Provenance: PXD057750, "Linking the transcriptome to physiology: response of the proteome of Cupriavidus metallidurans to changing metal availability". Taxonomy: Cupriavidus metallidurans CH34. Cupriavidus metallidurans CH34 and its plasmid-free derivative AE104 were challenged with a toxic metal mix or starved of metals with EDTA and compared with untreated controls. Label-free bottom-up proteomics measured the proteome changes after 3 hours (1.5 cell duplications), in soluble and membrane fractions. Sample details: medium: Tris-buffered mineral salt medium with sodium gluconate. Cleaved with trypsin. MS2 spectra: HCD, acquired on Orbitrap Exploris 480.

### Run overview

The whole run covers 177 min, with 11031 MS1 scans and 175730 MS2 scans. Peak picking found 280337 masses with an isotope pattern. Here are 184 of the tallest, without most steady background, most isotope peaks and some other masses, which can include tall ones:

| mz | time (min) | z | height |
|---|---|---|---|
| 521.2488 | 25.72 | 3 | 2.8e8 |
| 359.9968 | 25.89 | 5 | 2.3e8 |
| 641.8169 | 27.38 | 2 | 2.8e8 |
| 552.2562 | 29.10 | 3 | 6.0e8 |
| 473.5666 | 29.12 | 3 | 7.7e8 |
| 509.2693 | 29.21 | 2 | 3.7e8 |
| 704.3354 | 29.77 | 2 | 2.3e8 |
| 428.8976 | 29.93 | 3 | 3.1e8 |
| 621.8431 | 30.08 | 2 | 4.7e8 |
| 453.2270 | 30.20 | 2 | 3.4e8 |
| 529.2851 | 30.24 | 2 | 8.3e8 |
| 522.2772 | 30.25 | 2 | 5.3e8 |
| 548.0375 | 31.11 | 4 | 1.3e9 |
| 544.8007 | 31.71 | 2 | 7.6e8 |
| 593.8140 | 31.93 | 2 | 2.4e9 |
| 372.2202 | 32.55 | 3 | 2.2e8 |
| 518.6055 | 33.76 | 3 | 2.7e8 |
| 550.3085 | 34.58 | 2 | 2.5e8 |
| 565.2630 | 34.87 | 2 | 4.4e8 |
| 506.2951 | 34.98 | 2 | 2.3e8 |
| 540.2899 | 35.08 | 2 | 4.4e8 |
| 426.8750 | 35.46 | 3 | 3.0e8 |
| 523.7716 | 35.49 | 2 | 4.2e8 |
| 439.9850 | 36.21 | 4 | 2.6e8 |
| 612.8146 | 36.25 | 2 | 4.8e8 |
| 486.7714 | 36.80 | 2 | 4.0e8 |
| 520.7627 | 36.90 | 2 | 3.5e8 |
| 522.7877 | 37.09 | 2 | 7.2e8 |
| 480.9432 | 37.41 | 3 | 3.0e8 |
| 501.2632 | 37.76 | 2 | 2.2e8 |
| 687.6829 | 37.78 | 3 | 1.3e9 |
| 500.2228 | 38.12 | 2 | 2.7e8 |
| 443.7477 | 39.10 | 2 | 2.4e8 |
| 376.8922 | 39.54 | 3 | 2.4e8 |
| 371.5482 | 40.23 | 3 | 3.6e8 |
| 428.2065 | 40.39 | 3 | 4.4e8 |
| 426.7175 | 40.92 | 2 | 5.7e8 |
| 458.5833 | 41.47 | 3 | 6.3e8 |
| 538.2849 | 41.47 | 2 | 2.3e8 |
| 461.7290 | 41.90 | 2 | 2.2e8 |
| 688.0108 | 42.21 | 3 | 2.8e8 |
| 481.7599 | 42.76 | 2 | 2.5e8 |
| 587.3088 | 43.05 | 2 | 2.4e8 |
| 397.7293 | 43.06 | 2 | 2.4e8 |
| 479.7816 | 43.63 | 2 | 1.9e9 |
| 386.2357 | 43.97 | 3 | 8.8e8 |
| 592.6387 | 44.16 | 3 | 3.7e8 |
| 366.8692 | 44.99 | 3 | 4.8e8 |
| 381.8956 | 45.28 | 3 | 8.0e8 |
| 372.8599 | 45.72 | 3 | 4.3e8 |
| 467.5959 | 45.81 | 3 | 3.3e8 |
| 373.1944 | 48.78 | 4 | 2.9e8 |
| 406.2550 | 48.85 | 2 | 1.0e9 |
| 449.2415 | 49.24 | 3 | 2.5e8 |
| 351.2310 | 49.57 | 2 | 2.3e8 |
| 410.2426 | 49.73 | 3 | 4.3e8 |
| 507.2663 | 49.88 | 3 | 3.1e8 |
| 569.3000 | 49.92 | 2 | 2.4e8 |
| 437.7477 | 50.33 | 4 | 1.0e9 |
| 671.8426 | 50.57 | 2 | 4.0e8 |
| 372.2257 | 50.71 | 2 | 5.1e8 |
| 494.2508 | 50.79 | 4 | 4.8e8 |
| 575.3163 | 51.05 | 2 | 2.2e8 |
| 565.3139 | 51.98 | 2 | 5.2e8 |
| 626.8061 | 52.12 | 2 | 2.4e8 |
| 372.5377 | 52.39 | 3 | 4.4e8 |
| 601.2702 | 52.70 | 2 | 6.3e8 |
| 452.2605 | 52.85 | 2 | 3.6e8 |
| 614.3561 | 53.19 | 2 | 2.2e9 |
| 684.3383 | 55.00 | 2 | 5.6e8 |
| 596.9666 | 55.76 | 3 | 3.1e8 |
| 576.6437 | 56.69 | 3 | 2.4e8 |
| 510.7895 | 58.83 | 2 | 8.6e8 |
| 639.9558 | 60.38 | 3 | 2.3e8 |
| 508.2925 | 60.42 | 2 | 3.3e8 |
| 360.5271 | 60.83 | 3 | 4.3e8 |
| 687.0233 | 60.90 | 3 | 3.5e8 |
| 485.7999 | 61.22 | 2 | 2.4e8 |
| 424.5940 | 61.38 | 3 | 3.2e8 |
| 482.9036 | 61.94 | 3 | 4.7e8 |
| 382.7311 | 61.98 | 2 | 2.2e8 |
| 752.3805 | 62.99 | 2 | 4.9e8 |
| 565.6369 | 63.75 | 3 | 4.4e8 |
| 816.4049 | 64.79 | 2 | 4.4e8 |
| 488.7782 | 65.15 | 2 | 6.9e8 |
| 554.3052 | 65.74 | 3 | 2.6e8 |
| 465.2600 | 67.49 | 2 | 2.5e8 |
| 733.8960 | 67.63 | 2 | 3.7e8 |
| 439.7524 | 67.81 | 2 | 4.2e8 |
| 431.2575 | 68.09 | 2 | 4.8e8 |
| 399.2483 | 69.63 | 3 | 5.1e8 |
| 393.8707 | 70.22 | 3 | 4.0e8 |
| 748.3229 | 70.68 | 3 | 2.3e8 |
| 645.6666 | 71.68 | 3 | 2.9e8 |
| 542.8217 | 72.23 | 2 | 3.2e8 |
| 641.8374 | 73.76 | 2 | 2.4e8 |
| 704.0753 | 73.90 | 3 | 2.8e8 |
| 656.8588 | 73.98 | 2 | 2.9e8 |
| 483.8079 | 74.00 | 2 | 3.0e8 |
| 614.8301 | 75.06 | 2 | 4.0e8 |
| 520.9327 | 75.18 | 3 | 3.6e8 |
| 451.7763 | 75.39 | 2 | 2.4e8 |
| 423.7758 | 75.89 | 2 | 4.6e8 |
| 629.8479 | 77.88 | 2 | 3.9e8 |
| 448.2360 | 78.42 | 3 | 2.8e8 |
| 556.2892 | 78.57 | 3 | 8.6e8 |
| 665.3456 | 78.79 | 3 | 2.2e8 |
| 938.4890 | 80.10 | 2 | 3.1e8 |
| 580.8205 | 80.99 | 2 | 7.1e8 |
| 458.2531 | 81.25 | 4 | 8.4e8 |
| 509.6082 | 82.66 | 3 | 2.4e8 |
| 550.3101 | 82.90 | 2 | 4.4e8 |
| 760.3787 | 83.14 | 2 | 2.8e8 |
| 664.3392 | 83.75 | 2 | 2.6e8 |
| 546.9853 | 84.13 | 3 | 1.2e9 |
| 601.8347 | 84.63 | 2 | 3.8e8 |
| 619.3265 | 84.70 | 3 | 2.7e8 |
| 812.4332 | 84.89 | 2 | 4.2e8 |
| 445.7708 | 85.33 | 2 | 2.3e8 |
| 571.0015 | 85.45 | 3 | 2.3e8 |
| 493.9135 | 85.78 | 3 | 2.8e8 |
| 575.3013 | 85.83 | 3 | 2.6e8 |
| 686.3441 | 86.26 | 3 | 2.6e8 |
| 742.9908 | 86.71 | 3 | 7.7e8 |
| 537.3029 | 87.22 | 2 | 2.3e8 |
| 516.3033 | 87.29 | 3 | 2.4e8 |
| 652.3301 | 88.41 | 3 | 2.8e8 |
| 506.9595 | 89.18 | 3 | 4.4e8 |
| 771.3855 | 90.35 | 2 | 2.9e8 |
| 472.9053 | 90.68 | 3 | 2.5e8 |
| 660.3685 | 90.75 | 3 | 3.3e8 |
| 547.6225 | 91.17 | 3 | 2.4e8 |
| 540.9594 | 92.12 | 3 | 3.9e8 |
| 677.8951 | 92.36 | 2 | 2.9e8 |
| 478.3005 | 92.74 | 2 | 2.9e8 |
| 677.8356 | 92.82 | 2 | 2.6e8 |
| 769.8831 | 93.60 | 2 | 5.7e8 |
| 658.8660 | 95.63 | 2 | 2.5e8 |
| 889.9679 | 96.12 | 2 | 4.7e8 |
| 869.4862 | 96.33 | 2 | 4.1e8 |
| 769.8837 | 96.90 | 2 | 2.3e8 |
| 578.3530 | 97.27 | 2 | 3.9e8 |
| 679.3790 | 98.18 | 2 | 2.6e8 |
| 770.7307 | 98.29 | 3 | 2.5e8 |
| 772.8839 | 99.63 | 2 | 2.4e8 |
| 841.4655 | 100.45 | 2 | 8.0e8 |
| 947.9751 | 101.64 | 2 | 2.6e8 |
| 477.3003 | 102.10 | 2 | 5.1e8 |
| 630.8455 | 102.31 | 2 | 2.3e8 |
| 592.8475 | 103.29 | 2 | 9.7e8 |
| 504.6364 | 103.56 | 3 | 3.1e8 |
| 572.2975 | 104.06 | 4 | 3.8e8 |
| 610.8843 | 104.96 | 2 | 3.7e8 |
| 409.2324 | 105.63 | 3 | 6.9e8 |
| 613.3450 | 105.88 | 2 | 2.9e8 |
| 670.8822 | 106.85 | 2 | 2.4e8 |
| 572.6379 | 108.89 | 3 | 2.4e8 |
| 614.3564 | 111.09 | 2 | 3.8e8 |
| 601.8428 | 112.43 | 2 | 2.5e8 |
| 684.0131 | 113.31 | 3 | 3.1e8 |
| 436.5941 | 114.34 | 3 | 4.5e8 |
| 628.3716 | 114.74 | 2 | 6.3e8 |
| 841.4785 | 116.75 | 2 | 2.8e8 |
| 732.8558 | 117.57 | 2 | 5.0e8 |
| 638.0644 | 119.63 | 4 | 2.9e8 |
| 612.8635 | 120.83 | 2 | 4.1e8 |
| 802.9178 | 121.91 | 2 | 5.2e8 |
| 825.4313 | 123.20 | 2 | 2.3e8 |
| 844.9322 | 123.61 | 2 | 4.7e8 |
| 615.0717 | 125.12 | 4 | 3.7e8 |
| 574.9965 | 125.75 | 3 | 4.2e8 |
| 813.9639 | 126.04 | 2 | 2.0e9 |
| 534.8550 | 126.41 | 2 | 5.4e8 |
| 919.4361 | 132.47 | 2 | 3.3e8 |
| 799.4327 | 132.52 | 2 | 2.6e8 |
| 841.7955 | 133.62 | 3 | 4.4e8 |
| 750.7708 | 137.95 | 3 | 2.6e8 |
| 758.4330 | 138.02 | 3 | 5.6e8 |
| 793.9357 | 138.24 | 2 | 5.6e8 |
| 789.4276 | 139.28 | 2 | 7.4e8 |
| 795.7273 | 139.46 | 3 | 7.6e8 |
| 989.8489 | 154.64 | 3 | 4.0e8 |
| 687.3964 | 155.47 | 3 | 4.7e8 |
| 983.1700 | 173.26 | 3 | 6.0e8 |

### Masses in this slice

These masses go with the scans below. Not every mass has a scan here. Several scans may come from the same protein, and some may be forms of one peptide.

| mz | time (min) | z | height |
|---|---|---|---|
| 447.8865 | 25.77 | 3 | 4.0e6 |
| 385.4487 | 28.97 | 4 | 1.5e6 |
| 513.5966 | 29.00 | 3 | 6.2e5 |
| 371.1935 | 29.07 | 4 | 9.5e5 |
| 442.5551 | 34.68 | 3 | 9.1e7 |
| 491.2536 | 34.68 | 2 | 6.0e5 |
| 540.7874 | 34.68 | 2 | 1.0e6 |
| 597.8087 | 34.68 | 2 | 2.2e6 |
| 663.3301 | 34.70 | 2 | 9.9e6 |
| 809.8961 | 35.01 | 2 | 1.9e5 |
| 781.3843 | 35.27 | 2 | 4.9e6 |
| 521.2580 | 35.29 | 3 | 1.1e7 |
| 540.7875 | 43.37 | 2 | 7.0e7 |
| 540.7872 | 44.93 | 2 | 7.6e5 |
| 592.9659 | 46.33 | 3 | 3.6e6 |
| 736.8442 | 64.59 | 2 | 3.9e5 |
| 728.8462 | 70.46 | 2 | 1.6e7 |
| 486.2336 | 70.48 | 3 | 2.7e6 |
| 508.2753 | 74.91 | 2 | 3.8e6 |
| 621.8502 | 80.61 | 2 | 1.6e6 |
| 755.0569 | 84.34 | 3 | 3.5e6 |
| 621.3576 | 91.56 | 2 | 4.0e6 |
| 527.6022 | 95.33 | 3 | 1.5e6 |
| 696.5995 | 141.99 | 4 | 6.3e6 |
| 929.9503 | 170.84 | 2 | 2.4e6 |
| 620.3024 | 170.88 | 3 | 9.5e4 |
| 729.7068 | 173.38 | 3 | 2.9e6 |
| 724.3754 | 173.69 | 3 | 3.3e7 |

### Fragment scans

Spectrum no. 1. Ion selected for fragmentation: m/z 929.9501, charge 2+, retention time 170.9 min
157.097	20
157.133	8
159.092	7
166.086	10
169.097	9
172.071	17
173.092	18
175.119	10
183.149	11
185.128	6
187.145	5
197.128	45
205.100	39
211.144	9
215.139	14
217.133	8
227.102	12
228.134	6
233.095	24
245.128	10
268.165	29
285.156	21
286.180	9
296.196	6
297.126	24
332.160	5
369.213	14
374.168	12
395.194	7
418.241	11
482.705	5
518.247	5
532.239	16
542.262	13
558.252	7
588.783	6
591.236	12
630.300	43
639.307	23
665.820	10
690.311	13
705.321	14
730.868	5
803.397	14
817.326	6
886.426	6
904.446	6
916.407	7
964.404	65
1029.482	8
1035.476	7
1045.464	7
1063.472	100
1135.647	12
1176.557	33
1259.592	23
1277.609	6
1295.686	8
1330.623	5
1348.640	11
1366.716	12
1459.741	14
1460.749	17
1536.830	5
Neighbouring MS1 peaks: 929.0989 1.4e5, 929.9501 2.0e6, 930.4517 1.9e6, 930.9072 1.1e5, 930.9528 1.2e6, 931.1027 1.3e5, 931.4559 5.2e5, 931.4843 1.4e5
ID: FPEPAYGSDVITALTMF
Confidence in the match: 95%
Competing matches: none
Protein: SoxAX cytochrome complex subunit A (soxA, Q1LHT4)
Peak assignments: 166.086 is y1+, 217.133 is a2+, 245.128 is b2+, 297.126 is y2+, 332.160 is internal PAY, 374.168 is b3+, 395.194 is internal PEPA, 542.262 is b5+, 558.252 is internal PEPAY, 591.236 is internal PAYGSD, 705.321 is b6+, 964.404 is b9+, 1035.476 is a10+, 1045.464 is b10-H2O+, 1063.472 is b10+, 1176.557 is b11+, 1259.592 is b12-H2O+, 1277.609 is b12+, 1330.623 is b13-H2O+, 1348.640 is b13+

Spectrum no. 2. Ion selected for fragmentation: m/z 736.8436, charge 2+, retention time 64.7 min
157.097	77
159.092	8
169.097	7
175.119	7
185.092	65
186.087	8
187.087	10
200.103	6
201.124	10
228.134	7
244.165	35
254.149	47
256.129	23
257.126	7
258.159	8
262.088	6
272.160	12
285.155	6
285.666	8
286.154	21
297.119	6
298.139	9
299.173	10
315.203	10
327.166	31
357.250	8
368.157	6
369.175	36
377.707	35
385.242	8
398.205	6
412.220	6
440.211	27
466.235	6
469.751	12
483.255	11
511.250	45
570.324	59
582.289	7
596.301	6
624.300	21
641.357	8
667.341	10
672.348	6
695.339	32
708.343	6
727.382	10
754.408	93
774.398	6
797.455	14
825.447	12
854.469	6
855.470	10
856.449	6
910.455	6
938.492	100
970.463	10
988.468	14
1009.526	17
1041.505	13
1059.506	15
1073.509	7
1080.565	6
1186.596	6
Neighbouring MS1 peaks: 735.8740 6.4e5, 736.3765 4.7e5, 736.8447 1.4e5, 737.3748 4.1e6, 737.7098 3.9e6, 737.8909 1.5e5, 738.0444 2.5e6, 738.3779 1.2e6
ID: GAEAAYTTW(ox)PAYR
Confidence in the match: 35%
Competing matches: none
Protein: SoxAX cytochrome complex subunit A (soxA, Q1LHT4), if the peptide is right
Peak assignments: 159.092 is imm W, 175.119 is y1+, 708.343 is y5+, 910.455 is y7+, 1073.509 is y8+

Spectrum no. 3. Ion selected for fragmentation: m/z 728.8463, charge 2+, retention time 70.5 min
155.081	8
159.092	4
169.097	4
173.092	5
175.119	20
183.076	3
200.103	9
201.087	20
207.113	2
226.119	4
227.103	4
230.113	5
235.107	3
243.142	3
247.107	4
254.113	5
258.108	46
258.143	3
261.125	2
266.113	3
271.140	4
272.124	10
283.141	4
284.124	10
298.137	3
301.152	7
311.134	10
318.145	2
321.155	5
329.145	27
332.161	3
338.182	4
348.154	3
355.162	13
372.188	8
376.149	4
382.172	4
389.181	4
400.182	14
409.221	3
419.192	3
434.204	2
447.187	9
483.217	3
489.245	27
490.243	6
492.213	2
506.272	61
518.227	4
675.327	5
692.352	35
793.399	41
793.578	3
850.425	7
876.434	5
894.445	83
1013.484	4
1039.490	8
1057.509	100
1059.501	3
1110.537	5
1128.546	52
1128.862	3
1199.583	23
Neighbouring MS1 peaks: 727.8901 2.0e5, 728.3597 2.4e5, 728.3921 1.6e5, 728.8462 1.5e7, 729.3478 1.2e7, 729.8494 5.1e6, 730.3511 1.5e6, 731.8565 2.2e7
ID: GAEAAYTTWPAYR
Confidence in the match: 99%
Competing matches: none
Protein: SoxAX cytochrome complex subunit A (soxA, Q1LHT4)
Peak assignments: 159.092 is imm W, 169.097 is internal PA, 173.092 is internal AE-CO, 175.119 is y1+, 183.076 is internal AE-H2O, 201.087 is internal AE, 207.113 is internal AY-CO, 230.113 is a3+, 235.107 is internal AY, 254.113 is internal AEA-H2O, 258.108 is b3+, 272.124 is internal AEA, 301.152 is a4+, 311.134 is b4-H2O+, 321.155 is y2-NH3+, 329.145 is b4+, 332.161 is internal PAY, 338.182 is y2+, 372.188 is a5+, 382.172 is b5-H2O+, 389.181 is internal TTW, 400.182 is b5+, 409.221 is y3+, 489.245 is y4-NH3+, 506.272 is y4+, 675.327 is y5-NH3+, 692.352 is y5+, 793.399 is y6+, 876.434 is y7-H2O+, 894.445 is y7+, 1039.490 is y8-H2O+, 1057.509 is y8+, 1110.537 is y9-H2O+, 1128.546 is y9+, 1199.583 is y10+

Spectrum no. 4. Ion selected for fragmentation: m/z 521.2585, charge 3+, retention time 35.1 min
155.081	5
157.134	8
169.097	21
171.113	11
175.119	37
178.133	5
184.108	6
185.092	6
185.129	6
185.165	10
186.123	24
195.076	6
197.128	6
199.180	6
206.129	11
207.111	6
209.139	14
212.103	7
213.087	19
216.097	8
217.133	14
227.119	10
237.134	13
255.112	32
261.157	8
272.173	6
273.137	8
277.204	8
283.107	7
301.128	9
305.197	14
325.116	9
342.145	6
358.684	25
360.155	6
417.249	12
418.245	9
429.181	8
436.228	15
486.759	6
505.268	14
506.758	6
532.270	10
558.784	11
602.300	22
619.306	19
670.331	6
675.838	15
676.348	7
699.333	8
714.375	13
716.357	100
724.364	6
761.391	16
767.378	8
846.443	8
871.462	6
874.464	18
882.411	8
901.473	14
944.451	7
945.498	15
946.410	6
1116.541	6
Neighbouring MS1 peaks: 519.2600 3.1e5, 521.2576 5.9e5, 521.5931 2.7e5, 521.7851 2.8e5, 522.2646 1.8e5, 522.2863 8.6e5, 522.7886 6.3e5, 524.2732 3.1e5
ID: NPFSSQGKPSDIER
Confidence in the match: 99%
Competing matches: none
Protein: SoxAX cytochrome complex subunit A (soxA, Q1LHT4)
Peak assignments: 175.119 is y1+, 184.108 is a2+, 185.092 is internal PS, 186.123 is internal GK, 195.076 is b2-NH3+, 212.103 is b2+, 216.097 is internal SQ, 342.145 is b3-NH3+, 358.684 is y6++, 417.249 is y3+, 429.181 is b4-NH3+, 506.758 is y9-NH3++, 532.270 is y4+, 558.784 is y10++, 602.300 is y11++, 619.306 is y5+, 675.838 is y12++, 699.333 is y6-NH3+, 716.357 is y6+, 724.364 is y13++, 901.473 is y8+

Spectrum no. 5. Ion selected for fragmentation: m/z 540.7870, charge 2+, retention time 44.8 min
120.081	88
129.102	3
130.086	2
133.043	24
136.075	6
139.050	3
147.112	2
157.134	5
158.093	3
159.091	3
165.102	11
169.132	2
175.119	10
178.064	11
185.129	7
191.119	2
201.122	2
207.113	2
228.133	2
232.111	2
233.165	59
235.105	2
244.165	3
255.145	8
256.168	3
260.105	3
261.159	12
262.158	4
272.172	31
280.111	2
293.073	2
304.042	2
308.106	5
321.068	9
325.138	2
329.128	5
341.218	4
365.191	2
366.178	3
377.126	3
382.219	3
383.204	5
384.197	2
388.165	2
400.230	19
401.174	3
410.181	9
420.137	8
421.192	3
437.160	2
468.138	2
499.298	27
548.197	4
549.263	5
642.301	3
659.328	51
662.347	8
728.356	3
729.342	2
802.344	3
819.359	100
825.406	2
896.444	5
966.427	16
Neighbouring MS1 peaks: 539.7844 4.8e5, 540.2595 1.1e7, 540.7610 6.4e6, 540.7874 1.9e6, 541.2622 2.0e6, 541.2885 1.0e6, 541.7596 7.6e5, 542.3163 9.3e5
ID: LAAYLTGESR
Confidence in the match: 90%
Competing matches: none
Protein: SoxAX cytochrome complex subunit A (soxA, Q1LHT4)
Peak assignments: 136.075 is imm Y, 157.134 is a2+, 158.093 is y1-NH3+, 175.119 is y1+, 185.129 is b2+, 256.168 is b3+, 549.263 is y5+, 662.347 is y6+, 825.406 is y7+, 896.444 is y8+
Probable second peptide in the scan: LFC(cam)C(cam)VQPR, charge 2, m/z 540.26; its peaks: 261.159 is b2+, 272.172 is y2+, 400.230 is y3+, 421.192 is b3+, 499.298 is y4+, 659.328 is y5+, 819.359 is y6+, 966.427 is y7+

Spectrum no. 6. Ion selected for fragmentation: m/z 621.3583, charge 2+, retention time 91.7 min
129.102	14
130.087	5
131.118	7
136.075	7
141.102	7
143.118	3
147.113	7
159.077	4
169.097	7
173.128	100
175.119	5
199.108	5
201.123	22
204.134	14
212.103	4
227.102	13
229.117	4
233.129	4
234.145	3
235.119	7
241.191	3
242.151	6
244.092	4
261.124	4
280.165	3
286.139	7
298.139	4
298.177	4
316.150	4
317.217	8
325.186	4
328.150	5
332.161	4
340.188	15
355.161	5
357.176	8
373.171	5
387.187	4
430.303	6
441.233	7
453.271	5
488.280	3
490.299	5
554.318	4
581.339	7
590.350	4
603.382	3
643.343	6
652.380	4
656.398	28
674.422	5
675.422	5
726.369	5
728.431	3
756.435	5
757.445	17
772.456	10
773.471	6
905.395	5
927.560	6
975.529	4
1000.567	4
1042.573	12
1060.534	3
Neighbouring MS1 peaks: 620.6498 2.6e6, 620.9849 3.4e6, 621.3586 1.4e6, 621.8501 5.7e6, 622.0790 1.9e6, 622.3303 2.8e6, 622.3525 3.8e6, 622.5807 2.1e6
ID: LQDLPNLLTSK
Confidence in the match: 90%
Competing matches: none
Protein: SoxAX cytochrome complex subunit A (soxA, Q1LHT4)
Peak assignments: 129.102 is y1-H2O+, 130.087 is y1-NH3+, 147.113 is y1+, 234.145 is y2+, 242.151 is b2+, 357.176 is b3+, 772.456 is y7+, 1000.567 is y9+

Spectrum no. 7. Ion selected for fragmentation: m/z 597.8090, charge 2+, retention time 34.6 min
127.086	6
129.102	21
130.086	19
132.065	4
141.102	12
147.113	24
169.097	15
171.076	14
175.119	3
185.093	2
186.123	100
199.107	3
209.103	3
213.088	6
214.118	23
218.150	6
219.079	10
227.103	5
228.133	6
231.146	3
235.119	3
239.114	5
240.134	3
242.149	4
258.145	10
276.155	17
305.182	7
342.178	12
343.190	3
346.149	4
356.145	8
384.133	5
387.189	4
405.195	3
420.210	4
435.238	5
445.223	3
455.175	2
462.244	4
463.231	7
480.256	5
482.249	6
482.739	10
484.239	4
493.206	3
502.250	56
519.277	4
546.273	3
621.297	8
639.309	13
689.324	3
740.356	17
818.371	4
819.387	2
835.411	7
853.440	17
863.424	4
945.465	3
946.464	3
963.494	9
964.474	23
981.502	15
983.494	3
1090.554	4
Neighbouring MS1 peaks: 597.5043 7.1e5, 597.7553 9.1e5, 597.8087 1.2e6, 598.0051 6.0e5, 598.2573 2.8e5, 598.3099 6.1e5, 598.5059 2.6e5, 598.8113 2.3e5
ID: NVQLTHPEEK
Confidence in the match: 99%
Competing matches: none
Protein: SoxAX cytochrome complex subunit A (soxA, Q1LHT4)
Peak assignments: 129.102 is y1-H2O+, 130.086 is y1-NH3+, 147.113 is y1+, 186.123 is a2+, 199.107 is internal PE-CO, 214.118 is b2+, 227.103 is internal PE, 228.133 is internal VQ, 235.119 is internal HP, 239.114 is internal TH, 242.149 is internal QL, 258.145 is y2-H2O+, 276.155 is y2+, 342.178 is b3+, 356.145 is internal PEE, 387.189 is y3-H2O+, 405.195 is y3+, 480.256 is internal QLTH, 482.249 is y8-H2O++, 482.739 is y8-NH3++, 484.239 is y4-H2O+, 493.206 is internal HPEE, 502.250 is y4+, 621.297 is y5-H2O+, 639.309 is y5+, 740.356 is y6+, 853.440 is y7+, 963.494 is y8-H2O+, 964.474 is y8-NH3+, 981.502 is y8+

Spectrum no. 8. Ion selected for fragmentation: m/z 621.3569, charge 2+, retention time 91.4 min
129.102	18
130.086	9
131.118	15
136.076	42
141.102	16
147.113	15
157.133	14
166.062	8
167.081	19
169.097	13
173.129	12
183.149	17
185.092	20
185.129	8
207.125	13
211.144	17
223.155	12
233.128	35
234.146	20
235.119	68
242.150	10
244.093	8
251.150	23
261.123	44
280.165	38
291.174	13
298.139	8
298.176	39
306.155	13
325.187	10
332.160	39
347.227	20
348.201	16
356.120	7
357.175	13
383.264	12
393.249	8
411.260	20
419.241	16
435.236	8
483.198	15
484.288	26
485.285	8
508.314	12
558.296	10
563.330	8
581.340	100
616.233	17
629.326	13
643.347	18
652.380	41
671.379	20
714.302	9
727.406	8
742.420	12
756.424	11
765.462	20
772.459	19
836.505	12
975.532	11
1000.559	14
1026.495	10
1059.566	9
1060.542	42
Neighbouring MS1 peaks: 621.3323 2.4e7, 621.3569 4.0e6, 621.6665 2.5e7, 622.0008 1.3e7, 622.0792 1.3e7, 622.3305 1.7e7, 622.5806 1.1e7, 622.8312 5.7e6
The same precursor as scan 6 and at about the same time. The peaks in common include scan 6's b2+, b3+, y1+, y2+, y7+ and y9+.
ID: LQDLPNLLTSK
Confidence in the match: 90%
Competing matches: none
Protein: SoxAX cytochrome complex subunit A (soxA, Q1LHT4)
Peak assignments: 129.102 is y1-H2O+, 130.086 is y1-NH3+, 147.113 is y1+, 234.146 is y2+, 242.150 is b2+, 357.175 is b3+, 772.459 is y7+, 1000.559 is y9+

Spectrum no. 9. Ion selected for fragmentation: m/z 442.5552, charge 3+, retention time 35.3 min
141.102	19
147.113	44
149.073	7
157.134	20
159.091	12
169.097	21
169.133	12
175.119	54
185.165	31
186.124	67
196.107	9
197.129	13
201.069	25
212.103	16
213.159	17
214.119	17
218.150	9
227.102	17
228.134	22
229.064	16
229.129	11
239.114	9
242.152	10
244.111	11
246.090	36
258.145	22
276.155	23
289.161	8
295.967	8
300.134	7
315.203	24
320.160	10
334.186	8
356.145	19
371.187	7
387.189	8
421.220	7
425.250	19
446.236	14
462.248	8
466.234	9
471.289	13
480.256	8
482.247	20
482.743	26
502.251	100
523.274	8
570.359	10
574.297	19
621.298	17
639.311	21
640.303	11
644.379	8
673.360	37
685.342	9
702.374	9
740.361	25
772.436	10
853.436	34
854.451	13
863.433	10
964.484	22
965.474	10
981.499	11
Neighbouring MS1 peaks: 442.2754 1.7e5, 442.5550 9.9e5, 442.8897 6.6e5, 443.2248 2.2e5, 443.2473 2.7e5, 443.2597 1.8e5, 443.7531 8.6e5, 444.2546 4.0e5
Against scan 7, this peptide measures about 131.04 Da heavier. The two peak together, so the shorter may have broken off the longer in the ion source. Recurring here: that scan's y1+, y2+, y4+, y5+, y6+, y7+ and y8+.
ID: MNVQLTHPEEK
Confidence in the match: 99%
Competing matches: none
Protein: SoxAX cytochrome complex subunit A (soxA, Q1LHT4)
Peak assignments: 147.113 is y1+, 229.064 is b2-NH3+, 246.090 is b2+, 258.145 is y2-H2O+, 276.155 is y2+, 320.160 is y5++, 356.145 is internal PEE, 387.189 is y3-H2O+, 480.256 is internal QLTH, 482.247 is y8-H2O++, 482.743 is y8-NH3++, 502.251 is y4+, 621.298 is y5-H2O+, 639.311 is y5+, 740.361 is y6+, 853.436 is y7+, 964.484 is y8-NH3+, 981.499 is y8+

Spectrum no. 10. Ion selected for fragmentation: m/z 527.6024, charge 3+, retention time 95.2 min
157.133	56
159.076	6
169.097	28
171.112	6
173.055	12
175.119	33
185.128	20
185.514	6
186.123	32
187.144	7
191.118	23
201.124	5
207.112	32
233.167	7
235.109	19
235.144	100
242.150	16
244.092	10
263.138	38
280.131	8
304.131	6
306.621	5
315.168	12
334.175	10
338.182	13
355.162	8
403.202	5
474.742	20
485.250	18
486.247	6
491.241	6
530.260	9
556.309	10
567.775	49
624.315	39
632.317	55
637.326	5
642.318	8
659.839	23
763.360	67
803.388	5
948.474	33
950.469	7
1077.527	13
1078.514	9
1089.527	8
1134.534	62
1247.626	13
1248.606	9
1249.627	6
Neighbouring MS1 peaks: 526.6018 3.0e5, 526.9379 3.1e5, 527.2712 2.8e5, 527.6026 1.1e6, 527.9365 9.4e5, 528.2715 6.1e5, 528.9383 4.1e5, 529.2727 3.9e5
ID: VYALGEK(cam)MFFYR
Confidence in the match: 90%
Competing matches: none
Protein: SoxAX cytochrome complex subunit A (soxA, Q1LHT4)
Peak assignments: 157.133 is internal AL-CO, 171.112 is internal LG, 175.119 is y1+, 185.128 is internal AL, 207.112 is internal YA-CO, 235.109 is internal YA, 235.144 is a2+, 242.150 is internal ALG, 263.138 is b2+, 315.168 is internal EK(cam), 334.175 is b3+, 338.182 is y2+, 474.742 is y6++, 485.250 is y3+, 530.260 is y7-H2O++, 567.775 is y8++, 624.315 is y9++, 632.317 is y4+, 659.839 is y10++, 763.360 is y5+, 948.474 is y6+, 1077.527 is y7+, 1134.534 is y8+, 1247.626 is y9+

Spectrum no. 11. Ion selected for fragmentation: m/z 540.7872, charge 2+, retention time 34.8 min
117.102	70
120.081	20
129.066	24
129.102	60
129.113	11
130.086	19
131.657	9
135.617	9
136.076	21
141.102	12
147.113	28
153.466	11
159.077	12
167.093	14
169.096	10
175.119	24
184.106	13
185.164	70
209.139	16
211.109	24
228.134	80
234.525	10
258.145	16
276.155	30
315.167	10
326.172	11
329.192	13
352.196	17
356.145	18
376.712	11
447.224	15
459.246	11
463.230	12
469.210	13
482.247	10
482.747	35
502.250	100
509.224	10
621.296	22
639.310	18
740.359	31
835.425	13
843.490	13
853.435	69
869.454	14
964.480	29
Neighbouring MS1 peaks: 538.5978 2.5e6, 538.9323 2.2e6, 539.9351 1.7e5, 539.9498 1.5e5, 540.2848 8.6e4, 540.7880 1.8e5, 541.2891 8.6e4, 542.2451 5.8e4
Compared with scan 7, this peptide measures about 114.04 Da lighter. The two peak together, so the shorter may have broken off the longer in the ion source. Recurring here: scan 7's y1+, y2+, y4+, y5+, y6+ and y7+. Shifted by that mass: scan 7's b3+ to 228.134 (b2+ here).
ID: VQLTHPEEK
Confidence in the match: 99%
Competing matches: none
Protein: SoxAX cytochrome complex subunit A (soxA, Q1LHT4)
Peak assignments: 129.102 is y1-H2O+, 130.086 is y1-NH3+, 147.113 is y1+, 211.109 is b2-NH3+, 228.134 is b2+, 258.145 is y2-H2O+, 276.155 is y2+, 352.196 is internal LTH, 356.145 is internal PEE, 482.247 is y8-H2O++, 502.250 is y4+, 621.296 is y5-H2O+, 639.310 is y5+, 740.359 is y6+, 835.425 is y7-H2O+, 853.435 is y7+, 964.480 is y8-NH3+

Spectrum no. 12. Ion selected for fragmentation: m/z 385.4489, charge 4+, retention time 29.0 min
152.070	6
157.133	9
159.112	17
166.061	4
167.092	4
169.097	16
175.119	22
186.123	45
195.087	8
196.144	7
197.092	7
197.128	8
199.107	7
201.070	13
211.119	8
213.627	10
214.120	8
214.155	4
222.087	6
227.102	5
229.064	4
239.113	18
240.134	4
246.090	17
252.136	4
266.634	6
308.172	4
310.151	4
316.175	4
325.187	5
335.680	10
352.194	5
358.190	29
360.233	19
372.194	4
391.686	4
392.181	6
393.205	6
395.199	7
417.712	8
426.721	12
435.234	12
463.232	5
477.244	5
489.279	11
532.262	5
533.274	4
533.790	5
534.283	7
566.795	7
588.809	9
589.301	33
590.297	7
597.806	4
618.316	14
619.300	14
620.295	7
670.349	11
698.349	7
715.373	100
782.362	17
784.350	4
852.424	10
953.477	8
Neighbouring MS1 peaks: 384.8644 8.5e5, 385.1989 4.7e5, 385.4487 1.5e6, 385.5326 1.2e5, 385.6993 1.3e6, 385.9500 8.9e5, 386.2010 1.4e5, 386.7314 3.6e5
Relative to scan 9, the neutral mass is about 213.12 Da heavier. The peaks in common include that scan's b2+. Moved by the same mass, divided by the ion's charge: that scan's y1+ to 360.233 (y2+ here), y2+ to 489.279 (y3+ here), y4+ to 715.373 (y5+ here), y5+ to 852.424 (y6+ here), y5++ to 426.721 (y6++ here).
ID: MNVQLTHPEEK(cam)R
Confidence in the match: 90%
Competing matches: none
Protein: SoxAX cytochrome complex subunit A (soxA, Q1LHT4)
Peak assignments: 175.119 is y1+, 186.123 is internal NV-CO, 199.107 is internal PE-CO, 211.119 is internal TH-CO, 214.120 is internal NV, 227.102 is internal PE, 229.064 is b2-NH3+, 239.113 is internal TH, 246.090 is b2+, 352.194 is internal LTH, 358.190 is y5++, 360.233 is y2+, 417.712 is y6-H2O++, 426.721 is y6++, 477.244 is y7++, 489.279 is y3+, 533.790 is y8++, 588.809 is y9-H2O++, 589.301 is y9-NH3++, 597.806 is y9++, 618.316 is y4+, 698.349 is y5-NH3+, 715.373 is y5+, 852.424 is y6+, 953.477 is y7+

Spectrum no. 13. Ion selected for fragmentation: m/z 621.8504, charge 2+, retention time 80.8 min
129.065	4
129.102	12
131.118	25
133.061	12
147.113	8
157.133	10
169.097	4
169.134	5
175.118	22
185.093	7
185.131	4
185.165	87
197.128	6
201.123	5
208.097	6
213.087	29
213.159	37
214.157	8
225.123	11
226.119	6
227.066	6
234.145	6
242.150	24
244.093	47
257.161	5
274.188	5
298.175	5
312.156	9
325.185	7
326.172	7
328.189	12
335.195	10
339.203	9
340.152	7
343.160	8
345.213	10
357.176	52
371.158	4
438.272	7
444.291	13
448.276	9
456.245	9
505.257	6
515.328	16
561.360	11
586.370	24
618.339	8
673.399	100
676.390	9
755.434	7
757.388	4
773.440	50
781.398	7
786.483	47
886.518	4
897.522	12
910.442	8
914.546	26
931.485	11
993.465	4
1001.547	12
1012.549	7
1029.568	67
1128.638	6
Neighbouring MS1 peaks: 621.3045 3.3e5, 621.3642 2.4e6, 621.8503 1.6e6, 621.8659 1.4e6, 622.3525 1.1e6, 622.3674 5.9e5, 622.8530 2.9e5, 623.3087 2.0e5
Compared with scan 6, this peptide measures about 0.98 Da heavier. Recurring here: that scan's b2+, b3+, y1+ and y2+. Shifted by that mass: that scan's y7+ to 773.440, y9+ to 1001.547.
ID: LQDLPN(deam)LLTSK
Confidence in the match: 99%
Competing matches: none
Protein: SoxAX cytochrome complex subunit A (soxA, Q1LHT4)
Peak assignments: 129.102 is y1-H2O+, 147.113 is y1+, 214.157 is a2+, 225.123 is b2-NH3+, 234.145 is y2+, 242.150 is b2+, 326.172 is internal DLP, 335.195 is y3+, 340.152 is b3-NH3+, 357.176 is b3+, 448.276 is y4+, 561.360 is y5+, 676.390 is y6+, 755.434 is y7-H2O+, 773.440 is y7+, 886.518 is y8+, 1001.547 is y9+

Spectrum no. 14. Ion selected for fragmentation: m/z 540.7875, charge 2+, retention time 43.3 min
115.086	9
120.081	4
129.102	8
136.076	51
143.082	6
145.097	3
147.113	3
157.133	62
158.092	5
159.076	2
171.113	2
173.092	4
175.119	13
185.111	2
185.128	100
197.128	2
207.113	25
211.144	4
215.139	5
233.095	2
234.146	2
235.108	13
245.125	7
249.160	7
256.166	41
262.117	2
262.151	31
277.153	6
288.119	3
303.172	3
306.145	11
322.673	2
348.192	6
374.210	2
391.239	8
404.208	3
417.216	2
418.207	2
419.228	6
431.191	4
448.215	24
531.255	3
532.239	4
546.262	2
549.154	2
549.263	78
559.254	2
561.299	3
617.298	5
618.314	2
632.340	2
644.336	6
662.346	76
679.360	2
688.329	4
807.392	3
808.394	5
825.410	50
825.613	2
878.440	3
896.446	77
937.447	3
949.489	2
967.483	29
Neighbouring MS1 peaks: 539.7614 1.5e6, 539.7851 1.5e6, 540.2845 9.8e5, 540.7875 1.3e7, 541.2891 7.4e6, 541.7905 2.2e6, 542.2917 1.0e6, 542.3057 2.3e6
Same precursor as scan 5, but 2 min earlier. Shared peaks include that scan's b2+, b3+, y1+, y5+, y6+, y7+ and y8+.
ID: LAAYLTGESR
Confidence in the match: 99%
Competing matches: none
Protein: SoxAX cytochrome complex subunit A (soxA, Q1LHT4)
Peak assignments: 115.086 is internal AA-CO, 136.076 is imm Y, 143.082 is internal AA, 157.133 is a2+, 158.092 is y1-NH3+, 159.076 is internal TG, 175.119 is y1+, 185.128 is b2+, 197.128 is internal LT-H2O, 207.113 is internal AY-CO, 215.139 is internal LT, 235.108 is internal AY, 245.125 is y2-NH3+, 249.160 is internal YL-CO, 256.166 is b3+, 262.151 is y2+, 277.153 is internal YL, 288.119 is internal TGE, 306.145 is internal AAY, 322.673 is y6-H2O++, 348.192 is internal AYL, 419.228 is b4+, 431.191 is y4-NH3+, 448.215 is y4+, 531.255 is y5-H2O+, 532.239 is y5-NH3+, 549.263 is y5+, 644.336 is y6-H2O+, 662.346 is y6+, 807.392 is y7-H2O+, 825.410 is y7+, 878.440 is y8-H2O+, 896.446 is y8+, 967.483 is y9+

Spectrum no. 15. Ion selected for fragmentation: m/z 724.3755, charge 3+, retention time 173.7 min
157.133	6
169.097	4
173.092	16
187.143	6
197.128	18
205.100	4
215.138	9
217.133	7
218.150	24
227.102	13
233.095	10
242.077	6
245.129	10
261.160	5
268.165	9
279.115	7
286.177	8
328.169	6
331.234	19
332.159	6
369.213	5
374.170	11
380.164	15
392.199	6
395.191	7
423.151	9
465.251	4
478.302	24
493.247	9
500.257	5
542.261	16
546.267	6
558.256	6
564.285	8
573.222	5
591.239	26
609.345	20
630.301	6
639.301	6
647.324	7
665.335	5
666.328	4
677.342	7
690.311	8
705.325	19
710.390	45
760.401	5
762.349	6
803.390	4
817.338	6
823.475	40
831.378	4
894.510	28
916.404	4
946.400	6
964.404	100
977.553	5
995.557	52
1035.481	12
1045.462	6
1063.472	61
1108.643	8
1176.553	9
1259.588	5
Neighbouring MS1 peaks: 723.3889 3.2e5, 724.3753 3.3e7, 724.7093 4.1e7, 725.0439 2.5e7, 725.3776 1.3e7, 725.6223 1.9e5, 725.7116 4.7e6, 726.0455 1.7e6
Compared with scan 1, the neutral mass is about 312.22 Da heavier. The peaks in common include scan 1's b2+, b3+, b5+, b6+, b9+, b10+ and b11+. Moved by the same mass: scan 1's y1+ to 478.302 (y4+ here), y2+ to 609.345 (y5+ here).
ID: FPEPAYGSDVITALTMFLAK
Confidence in the match: 98%
Competing matches: none
Protein: SoxAX cytochrome complex subunit A (soxA, Q1LHT4)
Peak assignments: 169.097 is internal PA, 173.092 is internal TA, 187.143 is internal IT-CO, 197.128 is internal IT-H2O, 205.100 is internal TM-CO, 215.138 is internal IT, 217.133 is a2+, 218.150 is y2+, 227.102 is internal PE, 233.095 is internal TM, 245.129 is b2+, 261.160 is internal FL, 268.165 is internal ITA-H2O, 279.115 is internal MF, 286.177 is internal ITA, 331.234 is y3+, 332.159 is internal PAY, 374.170 is b3+, 380.164 is internal TMF, 392.199 is internal MFL, 395.191 is internal PEPA, 423.151 is internal YGSD, 478.302 is y4+, 493.247 is internal LTMF, 542.261 is b5+, 558.256 is internal PEPAY, 591.239 is internal PAYGSD, 609.345 is y5+, 705.325 is b6+, 710.390 is y6+, 762.349 is b7+, 823.475 is y7+, 894.510 is y8+, 946.400 is b9-H2O+, 964.404 is b9+, 977.553 is y9-H2O+, 995.557 is y9+, 1035.481 is a10+, 1045.462 is b10-H2O+, 1063.472 is b10+, 1108.643 is y10+, 1176.553 is b11+, 1259.588 is b12-H2O+

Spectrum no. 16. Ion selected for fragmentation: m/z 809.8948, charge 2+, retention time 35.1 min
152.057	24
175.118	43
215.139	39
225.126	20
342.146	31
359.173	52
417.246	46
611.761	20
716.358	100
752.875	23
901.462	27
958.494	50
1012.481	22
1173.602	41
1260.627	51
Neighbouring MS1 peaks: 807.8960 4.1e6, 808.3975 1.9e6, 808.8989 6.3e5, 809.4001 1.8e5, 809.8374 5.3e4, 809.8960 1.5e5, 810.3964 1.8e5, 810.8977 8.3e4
Relative to scan 4, this peptide measures about 57.02 Da heavier. Shared peaks include that scan's y1+, y3+ and y6+. Moved by the same mass, divided by the ion's charge: scan 4's y8+ to 958.494, y13++ to 752.875.
ID: NPFSSQGK(cam)PSDIER
Confidence in the match: 75%
Competing matches: none
Protein: SoxAX cytochrome complex subunit A (soxA, Q1LHT4), if the peptide is right
Peak assignments: 175.118 is y1+, 342.146 is b3-NH3+, 359.173 is b3+, 417.246 is y3+, 716.358 is y6+, 752.875 is y13++, 901.462 is y7+, 958.494 is y8+, 1173.602 is y10+, 1260.627 is y11+

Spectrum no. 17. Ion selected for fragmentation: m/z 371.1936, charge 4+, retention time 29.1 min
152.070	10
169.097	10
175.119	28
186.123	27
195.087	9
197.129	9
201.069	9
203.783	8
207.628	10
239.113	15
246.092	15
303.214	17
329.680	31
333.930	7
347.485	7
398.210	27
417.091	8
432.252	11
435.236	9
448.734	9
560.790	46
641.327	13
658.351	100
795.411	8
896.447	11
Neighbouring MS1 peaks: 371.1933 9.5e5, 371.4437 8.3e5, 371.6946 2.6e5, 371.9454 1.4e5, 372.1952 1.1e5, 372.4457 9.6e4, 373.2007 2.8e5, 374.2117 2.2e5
Compared with scan 12, this peptide measures about 57.02 Da lighter. Recurring here: scan 12's b2+ and y1+. Shifted by that mass, divided by the ion's charge: scan 12's y2+ to 303.214, y3+ to 432.252, y5+ to 658.351, y5++ to 329.680, y6+ to 795.411.
ID: MNVQLTHPEEKR
Confidence in the match: 99%
Competing matches: none
Protein: SoxAX cytochrome complex subunit A (soxA, Q1LHT4)
Peak assignments: 175.119 is y1+, 207.628 is y3-H2O++, 239.113 is internal TH, 246.092 is b2+, 303.214 is y2+, 329.680 is y5++, 398.210 is y6++, 432.252 is y3+, 448.734 is y7++, 560.790 is y9-NH3++, 641.327 is y5-NH3+, 658.351 is y5+, 795.411 is y6+, 896.447 is y7+

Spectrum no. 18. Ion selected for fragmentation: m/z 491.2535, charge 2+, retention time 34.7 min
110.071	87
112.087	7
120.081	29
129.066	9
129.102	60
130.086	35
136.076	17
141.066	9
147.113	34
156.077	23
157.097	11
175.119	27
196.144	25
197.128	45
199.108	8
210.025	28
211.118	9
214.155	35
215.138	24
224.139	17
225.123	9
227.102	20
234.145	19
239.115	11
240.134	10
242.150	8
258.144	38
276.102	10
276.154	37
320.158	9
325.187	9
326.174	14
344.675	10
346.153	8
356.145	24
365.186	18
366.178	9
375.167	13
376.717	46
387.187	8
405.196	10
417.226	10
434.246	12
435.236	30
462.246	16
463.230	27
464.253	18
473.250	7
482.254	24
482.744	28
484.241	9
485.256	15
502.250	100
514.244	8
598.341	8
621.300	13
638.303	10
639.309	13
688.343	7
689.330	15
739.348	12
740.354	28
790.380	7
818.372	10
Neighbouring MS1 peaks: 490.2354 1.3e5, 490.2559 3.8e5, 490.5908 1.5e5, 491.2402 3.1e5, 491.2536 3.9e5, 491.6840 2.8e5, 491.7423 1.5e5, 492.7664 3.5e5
Compared with scan 11, the neutral mass is about 99.07 Da lighter. The two peak together, so the shorter may have broken off the longer in the ion source. The peaks in common include scan 11's y1+, y2+, y4+, y5+ and y6+.
ID: QLTHPEEK
Confidence in the match: 99%
Competing matches: none
Protein: SoxAX cytochrome complex subunit A (soxA, Q1LHT4)
Peak assignments: 110.071 is imm H, 129.102 is y1-H2O+, 130.086 is y1-NH3+, 147.113 is y1+, 197.128 is internal LT-H2O, 199.108 is internal PE-CO, 211.118 is internal TH-CO, 214.155 is a2+, 215.138 is internal LT, 224.139 is b2-H2O+, 225.123 is b2-NH3+, 227.102 is internal PE, 239.115 is internal TH, 242.150 is b2+, 258.144 is y2-H2O+, 276.154 is y2+, 320.158 is y5++, 325.187 is b3-H2O+, 326.174 is b3-NH3+, 344.675 is b6-H2O++, 356.145 is internal PEE, 387.187 is y3-H2O+, 405.196 is y3+, 462.246 is b4-H2O+, 463.230 is b4-NH3+, 482.254 is precursor-H2O++, 482.744 is precursor-NH3++, 484.241 is y4-H2O+, 502.250 is y4+, 621.300 is y5-H2O+, 639.309 is y5+, 688.343 is b6-H2O+, 689.330 is b6-NH3+, 740.354 is y6+, 818.372 is b7-NH3+

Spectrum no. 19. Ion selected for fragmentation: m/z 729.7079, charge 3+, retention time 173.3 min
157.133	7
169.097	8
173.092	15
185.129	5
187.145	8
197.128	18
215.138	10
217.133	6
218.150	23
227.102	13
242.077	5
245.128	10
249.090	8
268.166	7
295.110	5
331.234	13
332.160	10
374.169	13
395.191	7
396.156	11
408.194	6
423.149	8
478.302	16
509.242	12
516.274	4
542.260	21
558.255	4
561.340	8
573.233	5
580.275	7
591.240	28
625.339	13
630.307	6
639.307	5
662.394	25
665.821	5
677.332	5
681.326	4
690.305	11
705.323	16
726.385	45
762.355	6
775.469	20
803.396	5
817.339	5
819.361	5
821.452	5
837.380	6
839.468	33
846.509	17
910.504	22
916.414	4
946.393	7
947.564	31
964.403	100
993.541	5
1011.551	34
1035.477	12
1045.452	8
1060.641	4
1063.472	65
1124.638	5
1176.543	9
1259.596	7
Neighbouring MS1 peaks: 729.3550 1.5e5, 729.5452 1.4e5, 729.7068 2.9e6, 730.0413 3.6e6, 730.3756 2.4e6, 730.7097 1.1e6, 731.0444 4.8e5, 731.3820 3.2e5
Relative to scan 15, this peptide measures about 16.00 Da heavier. The peaks in common include scan 15's b3+, b5+, b6+, b9+, b10+, y2+, y3+ and y4+. Shifted by that mass: that scan's y5+ to 625.339, y6+ to 726.385, y7+ to 839.468, y8+ to 910.504, y9+ to 1011.551.
ID: FPEPAYGSDVITALTM(ox)FLAK
Confidence in the match: 98%
Competing matches: none
Protein: SoxAX cytochrome complex subunit A (soxA, Q1LHT4)
Peak assignments: 157.133 is internal AL-CO, 169.097 is internal PA, 173.092 is internal TA, 185.129 is internal AL, 187.145 is internal IT-CO, 197.128 is internal IT-H2O, 215.138 is internal IT, 217.133 is a2+, 218.150 is y2+, 227.102 is internal PE, 245.128 is b2+, 249.090 is internal TM(ox), 295.110 is internal M(ox)F, 331.234 is y3+, 332.160 is internal PAY, 374.169 is b3+, 395.191 is internal PEPA, 396.156 is internal TM(ox)F, 408.194 is internal M(ox)FL, 423.149 is internal YGSD, 478.302 is y4+, 509.242 is internal LTM(ox)F, 542.260 is b5+, 558.255 is internal PEPAY, 561.340 is y5-CH4SO+, 591.240 is internal PAYGSD, 625.339 is y5+, 677.332 is a6+, 705.323 is b6+, 726.385 is y6+, 775.469 is y7-CH4SO+, 821.452 is y7-H2O+, 839.468 is y7+, 846.509 is y8-CH4SO+, 910.504 is y8+, 946.393 is b9-H2O+, 964.403 is b9+, 993.541 is y9-H2O+, 1011.551 is y9+, 1035.477 is a10+, 1045.452 is b10-H2O+, 1060.641 is y10-CH4SO+, 1063.472 is b10+, 1124.638 is y10+, 1259.596 is b12-H2O+

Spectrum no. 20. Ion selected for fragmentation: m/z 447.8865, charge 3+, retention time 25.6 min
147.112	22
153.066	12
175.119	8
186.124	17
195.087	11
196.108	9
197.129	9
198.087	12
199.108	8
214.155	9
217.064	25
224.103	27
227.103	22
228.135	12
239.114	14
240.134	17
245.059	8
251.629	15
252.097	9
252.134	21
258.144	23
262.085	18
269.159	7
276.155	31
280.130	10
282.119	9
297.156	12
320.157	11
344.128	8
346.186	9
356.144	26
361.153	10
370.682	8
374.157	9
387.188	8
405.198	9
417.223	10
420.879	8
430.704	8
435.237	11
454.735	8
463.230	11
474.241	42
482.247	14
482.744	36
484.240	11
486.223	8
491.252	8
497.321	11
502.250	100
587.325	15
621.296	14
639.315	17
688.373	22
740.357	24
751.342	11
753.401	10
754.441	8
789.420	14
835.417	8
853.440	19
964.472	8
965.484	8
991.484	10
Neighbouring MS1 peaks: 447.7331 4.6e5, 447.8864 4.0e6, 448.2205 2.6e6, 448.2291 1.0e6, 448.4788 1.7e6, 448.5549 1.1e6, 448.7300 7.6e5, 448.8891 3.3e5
Compared with scan 9, the neutral mass is about 15.99 Da heavier. Recurring here: scan 9's y1+, y2+, y4+, y5+, y5++, y6+ and y7+. Shifted by that mass: that scan's b2+ to 262.085.
ID: M(ox)NVQLTHPEEK
Confidence in the match: 99%
Competing matches: none
Protein: SoxAX cytochrome complex subunit A (soxA, Q1LHT4)
Peak assignments: 147.112 is y1+, 198.087 is b2-CH4SO+, 199.108 is internal PE-CO, 227.103 is internal PE, 228.135 is internal VQ, 239.114 is internal TH, 245.059 is b2-NH3+, 251.629 is y4++, 258.144 is y2-H2O+, 262.085 is b2+, 276.155 is y2+, 297.156 is b3-CH4SO+, 320.157 is y5++, 344.128 is b3-NH3+, 356.144 is internal PEE, 361.153 is b3+, 370.682 is y6++, 387.188 is y3-H2O+, 405.198 is y3+, 482.247 is y8-H2O++, 482.744 is y8-NH3++, 484.240 is y4-H2O+, 491.252 is y8++, 502.250 is y4+, 621.296 is y5-H2O+, 639.315 is y5+, 740.357 is y6+, 853.440 is y7+, 964.472 is y8-NH3+, 965.484 is y8-NH3+ isotope

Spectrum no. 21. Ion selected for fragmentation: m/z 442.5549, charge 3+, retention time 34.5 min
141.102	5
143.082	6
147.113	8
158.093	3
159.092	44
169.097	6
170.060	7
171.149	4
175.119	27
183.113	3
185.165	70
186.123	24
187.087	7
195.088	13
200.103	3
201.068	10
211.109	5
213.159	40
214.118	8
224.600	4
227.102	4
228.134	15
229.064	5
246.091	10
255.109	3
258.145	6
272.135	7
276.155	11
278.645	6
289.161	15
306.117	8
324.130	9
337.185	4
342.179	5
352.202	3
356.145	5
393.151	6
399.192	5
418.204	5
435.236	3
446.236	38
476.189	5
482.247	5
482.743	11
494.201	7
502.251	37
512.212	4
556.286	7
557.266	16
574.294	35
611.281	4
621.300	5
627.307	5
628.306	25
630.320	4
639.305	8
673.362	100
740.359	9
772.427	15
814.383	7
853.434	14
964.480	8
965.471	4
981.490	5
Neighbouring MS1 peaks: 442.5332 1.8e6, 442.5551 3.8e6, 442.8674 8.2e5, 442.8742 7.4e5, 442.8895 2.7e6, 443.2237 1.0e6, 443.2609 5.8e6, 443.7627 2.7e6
Same precursor as scan 9. Shared peaks include that scan's b2+, y1+, y2+, y4+, y5+, y6+, y7+ and y8+.
ID: MNVQLTHPEEK
Confidence in the match: 99%
Competing matches: none
Protein: SoxAX cytochrome complex subunit A (soxA, Q1LHT4)
Peak assignments: 147.113 is y1+, 229.064 is b2-NH3+, 246.091 is b2+, 258.145 is y2-H2O+, 276.155 is y2+, 482.247 is y8-H2O++, 482.743 is y8-NH3++, 502.251 is y4+, 621.300 is y5-H2O+, 639.305 is y5+, 740.359 is y6+, 853.434 is y7+, 964.480 is y8-NH3+, 981.490 is y8+

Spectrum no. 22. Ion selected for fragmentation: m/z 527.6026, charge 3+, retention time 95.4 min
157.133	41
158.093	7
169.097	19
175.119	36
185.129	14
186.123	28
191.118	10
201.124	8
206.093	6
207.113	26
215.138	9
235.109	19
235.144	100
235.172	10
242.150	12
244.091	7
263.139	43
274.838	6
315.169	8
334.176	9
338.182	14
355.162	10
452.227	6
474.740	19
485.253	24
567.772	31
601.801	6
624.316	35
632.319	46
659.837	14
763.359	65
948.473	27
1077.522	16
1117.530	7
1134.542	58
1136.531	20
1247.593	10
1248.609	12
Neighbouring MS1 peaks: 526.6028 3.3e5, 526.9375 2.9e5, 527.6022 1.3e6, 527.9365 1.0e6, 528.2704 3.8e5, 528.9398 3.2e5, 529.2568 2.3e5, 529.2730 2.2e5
Same precursor as scan 10 and at about the same time. Shared peaks include scan 10's y5+, y6+, y6++, y7+, y8+, y8++, y9++ and y10++.
ID: VYALGEK(cam)MFFYR
Confidence in the match: 90%
Competing matches: none
Protein: SoxAX cytochrome complex subunit A (soxA, Q1LHT4)
Peak assignments: 157.133 is internal AL-CO, 158.093 is y1-NH3+, 175.119 is y1+, 185.129 is internal AL, 207.113 is internal YA-CO, 235.109 is internal YA, 235.144 is a2+, 242.150 is internal ALG, 263.139 is b2+, 315.169 is internal EK(cam), 334.176 is b3+, 338.182 is y2+, 474.740 is y6++, 485.253 is y3+, 567.772 is y8++, 624.316 is y9++, 632.319 is y4+, 659.837 is y10++, 763.359 is y5+, 948.473 is y6+, 1077.522 is y7+, 1134.542 is y8+

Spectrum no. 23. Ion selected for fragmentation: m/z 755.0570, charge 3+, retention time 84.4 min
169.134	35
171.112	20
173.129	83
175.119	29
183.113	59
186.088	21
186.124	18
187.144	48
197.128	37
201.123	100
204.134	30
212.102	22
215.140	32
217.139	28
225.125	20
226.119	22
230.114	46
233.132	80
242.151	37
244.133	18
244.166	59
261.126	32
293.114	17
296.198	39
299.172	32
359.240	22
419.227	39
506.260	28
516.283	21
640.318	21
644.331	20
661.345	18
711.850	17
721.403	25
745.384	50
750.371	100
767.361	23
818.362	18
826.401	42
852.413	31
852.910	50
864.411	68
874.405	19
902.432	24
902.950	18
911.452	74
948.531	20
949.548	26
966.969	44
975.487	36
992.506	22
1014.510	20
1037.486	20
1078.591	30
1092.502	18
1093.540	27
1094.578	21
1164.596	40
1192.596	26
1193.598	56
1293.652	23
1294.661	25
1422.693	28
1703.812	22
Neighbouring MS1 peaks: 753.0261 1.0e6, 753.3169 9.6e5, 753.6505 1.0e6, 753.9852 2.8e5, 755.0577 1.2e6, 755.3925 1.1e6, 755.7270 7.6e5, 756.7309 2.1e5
ID: VTLQGLTQEEATKNPFSSQGK
Confidence in the match: 99%
Competing matches: none
Protein: SoxAX cytochrome complex subunit A (soxA, Q1LHT4)
Peak assignments: 171.112 is internal GL, 173.129 is a2+, 183.113 is b2-H2O+, 186.088 is internal QG, 186.124 is y2-H2O+, 187.144 is internal TL-CO, 197.128 is internal TL-H2O, 201.123 is b2+, 204.134 is y2+, 212.102 is internal NP, 215.140 is internal TL, 230.114 is internal TQ, 242.151 is internal LQ, 296.198 is b3-H2O+, 299.172 is internal LQG, 419.227 is y4+, 506.260 is y5+, 711.850 is y13++, 750.371 is y7+, 767.361 is y14-NH3++, 826.401 is y15++, 864.411 is y8+, 902.432 is y17-H2O++, 902.950 is y17-NH3++, 911.452 is y17++, 966.969 is y18-NH3++, 975.487 is y18++, 992.506 is y9+, 1164.596 is y11+, 1293.652 is y12+, 1294.661 is y12+ isotope, 1422.693 is y13+

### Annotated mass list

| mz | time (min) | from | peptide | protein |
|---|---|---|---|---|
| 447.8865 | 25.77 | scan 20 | M(ox)NVQLTHPEEK | soxA |
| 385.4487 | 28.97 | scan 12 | MNVQLTHPEEK(cam)R | soxA |
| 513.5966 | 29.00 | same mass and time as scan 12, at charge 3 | MNVQLTHPEEK(cam)R | soxA |
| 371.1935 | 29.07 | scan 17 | MNVQLTHPEEKR | soxA |
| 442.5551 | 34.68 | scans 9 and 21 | MNVQLTHPEEK | soxA |
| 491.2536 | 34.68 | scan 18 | QLTHPEEK | soxA |
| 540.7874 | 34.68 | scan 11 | VQLTHPEEK | soxA |
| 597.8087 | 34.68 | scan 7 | NVQLTHPEEK | soxA |
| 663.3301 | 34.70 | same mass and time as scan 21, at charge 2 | MNVQLTHPEEK | soxA |
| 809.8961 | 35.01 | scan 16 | NPFSSQGK(cam)PSDIER (uncertain) | soxA, if the peptide is right |
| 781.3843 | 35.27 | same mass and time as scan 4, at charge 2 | NPFSSQGKPSDIER | soxA |
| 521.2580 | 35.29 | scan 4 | NPFSSQGKPSDIER | soxA |
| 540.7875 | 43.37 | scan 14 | LAAYLTGESR | soxA |
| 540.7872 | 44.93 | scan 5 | LAAYLTGESR | soxA |
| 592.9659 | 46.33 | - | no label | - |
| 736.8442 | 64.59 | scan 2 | GAEAAYTTW(ox)PAYR (only a guess) | soxA, if the peptide is right |
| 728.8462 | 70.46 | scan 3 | GAEAAYTTWPAYR | soxA |
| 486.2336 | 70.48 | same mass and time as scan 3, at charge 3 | GAEAAYTTWPAYR | soxA |
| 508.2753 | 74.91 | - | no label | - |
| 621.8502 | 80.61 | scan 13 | LQDLPN(deam)LLTSK | soxA |
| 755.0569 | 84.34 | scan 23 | VTLQGLTQEEATKNPFSSQGK | soxA |
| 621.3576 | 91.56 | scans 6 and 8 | LQDLPNLLTSK | soxA |
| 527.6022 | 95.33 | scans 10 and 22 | VYALGEK(cam)MFFYR | soxA |
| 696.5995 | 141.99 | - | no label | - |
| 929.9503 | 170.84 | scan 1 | FPEPAYGSDVITALTMF | soxA |
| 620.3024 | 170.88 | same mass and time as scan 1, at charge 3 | FPEPAYGSDVITALTMF | soxA |
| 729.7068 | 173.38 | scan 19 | FPEPAYGSDVITALTM(ox)FLAK | soxA |
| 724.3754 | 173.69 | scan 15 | FPEPAYGSDVITALTMFLAK | soxA |

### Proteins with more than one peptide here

- Scans 1, 3, 4, 5, 6, 7, 8, 9, 10, 11, 12, 13, 14, 15, 17, 18, 19, 20, 21, 22 and 23: 13 peptides of SoxAX cytochrome complex subunit A (soxA, Q1LHT4). These scans cover residues 129-165, 169-192, 213-236 and 258-277 of its 291 residues. Scans 2 and 16 may belong here too.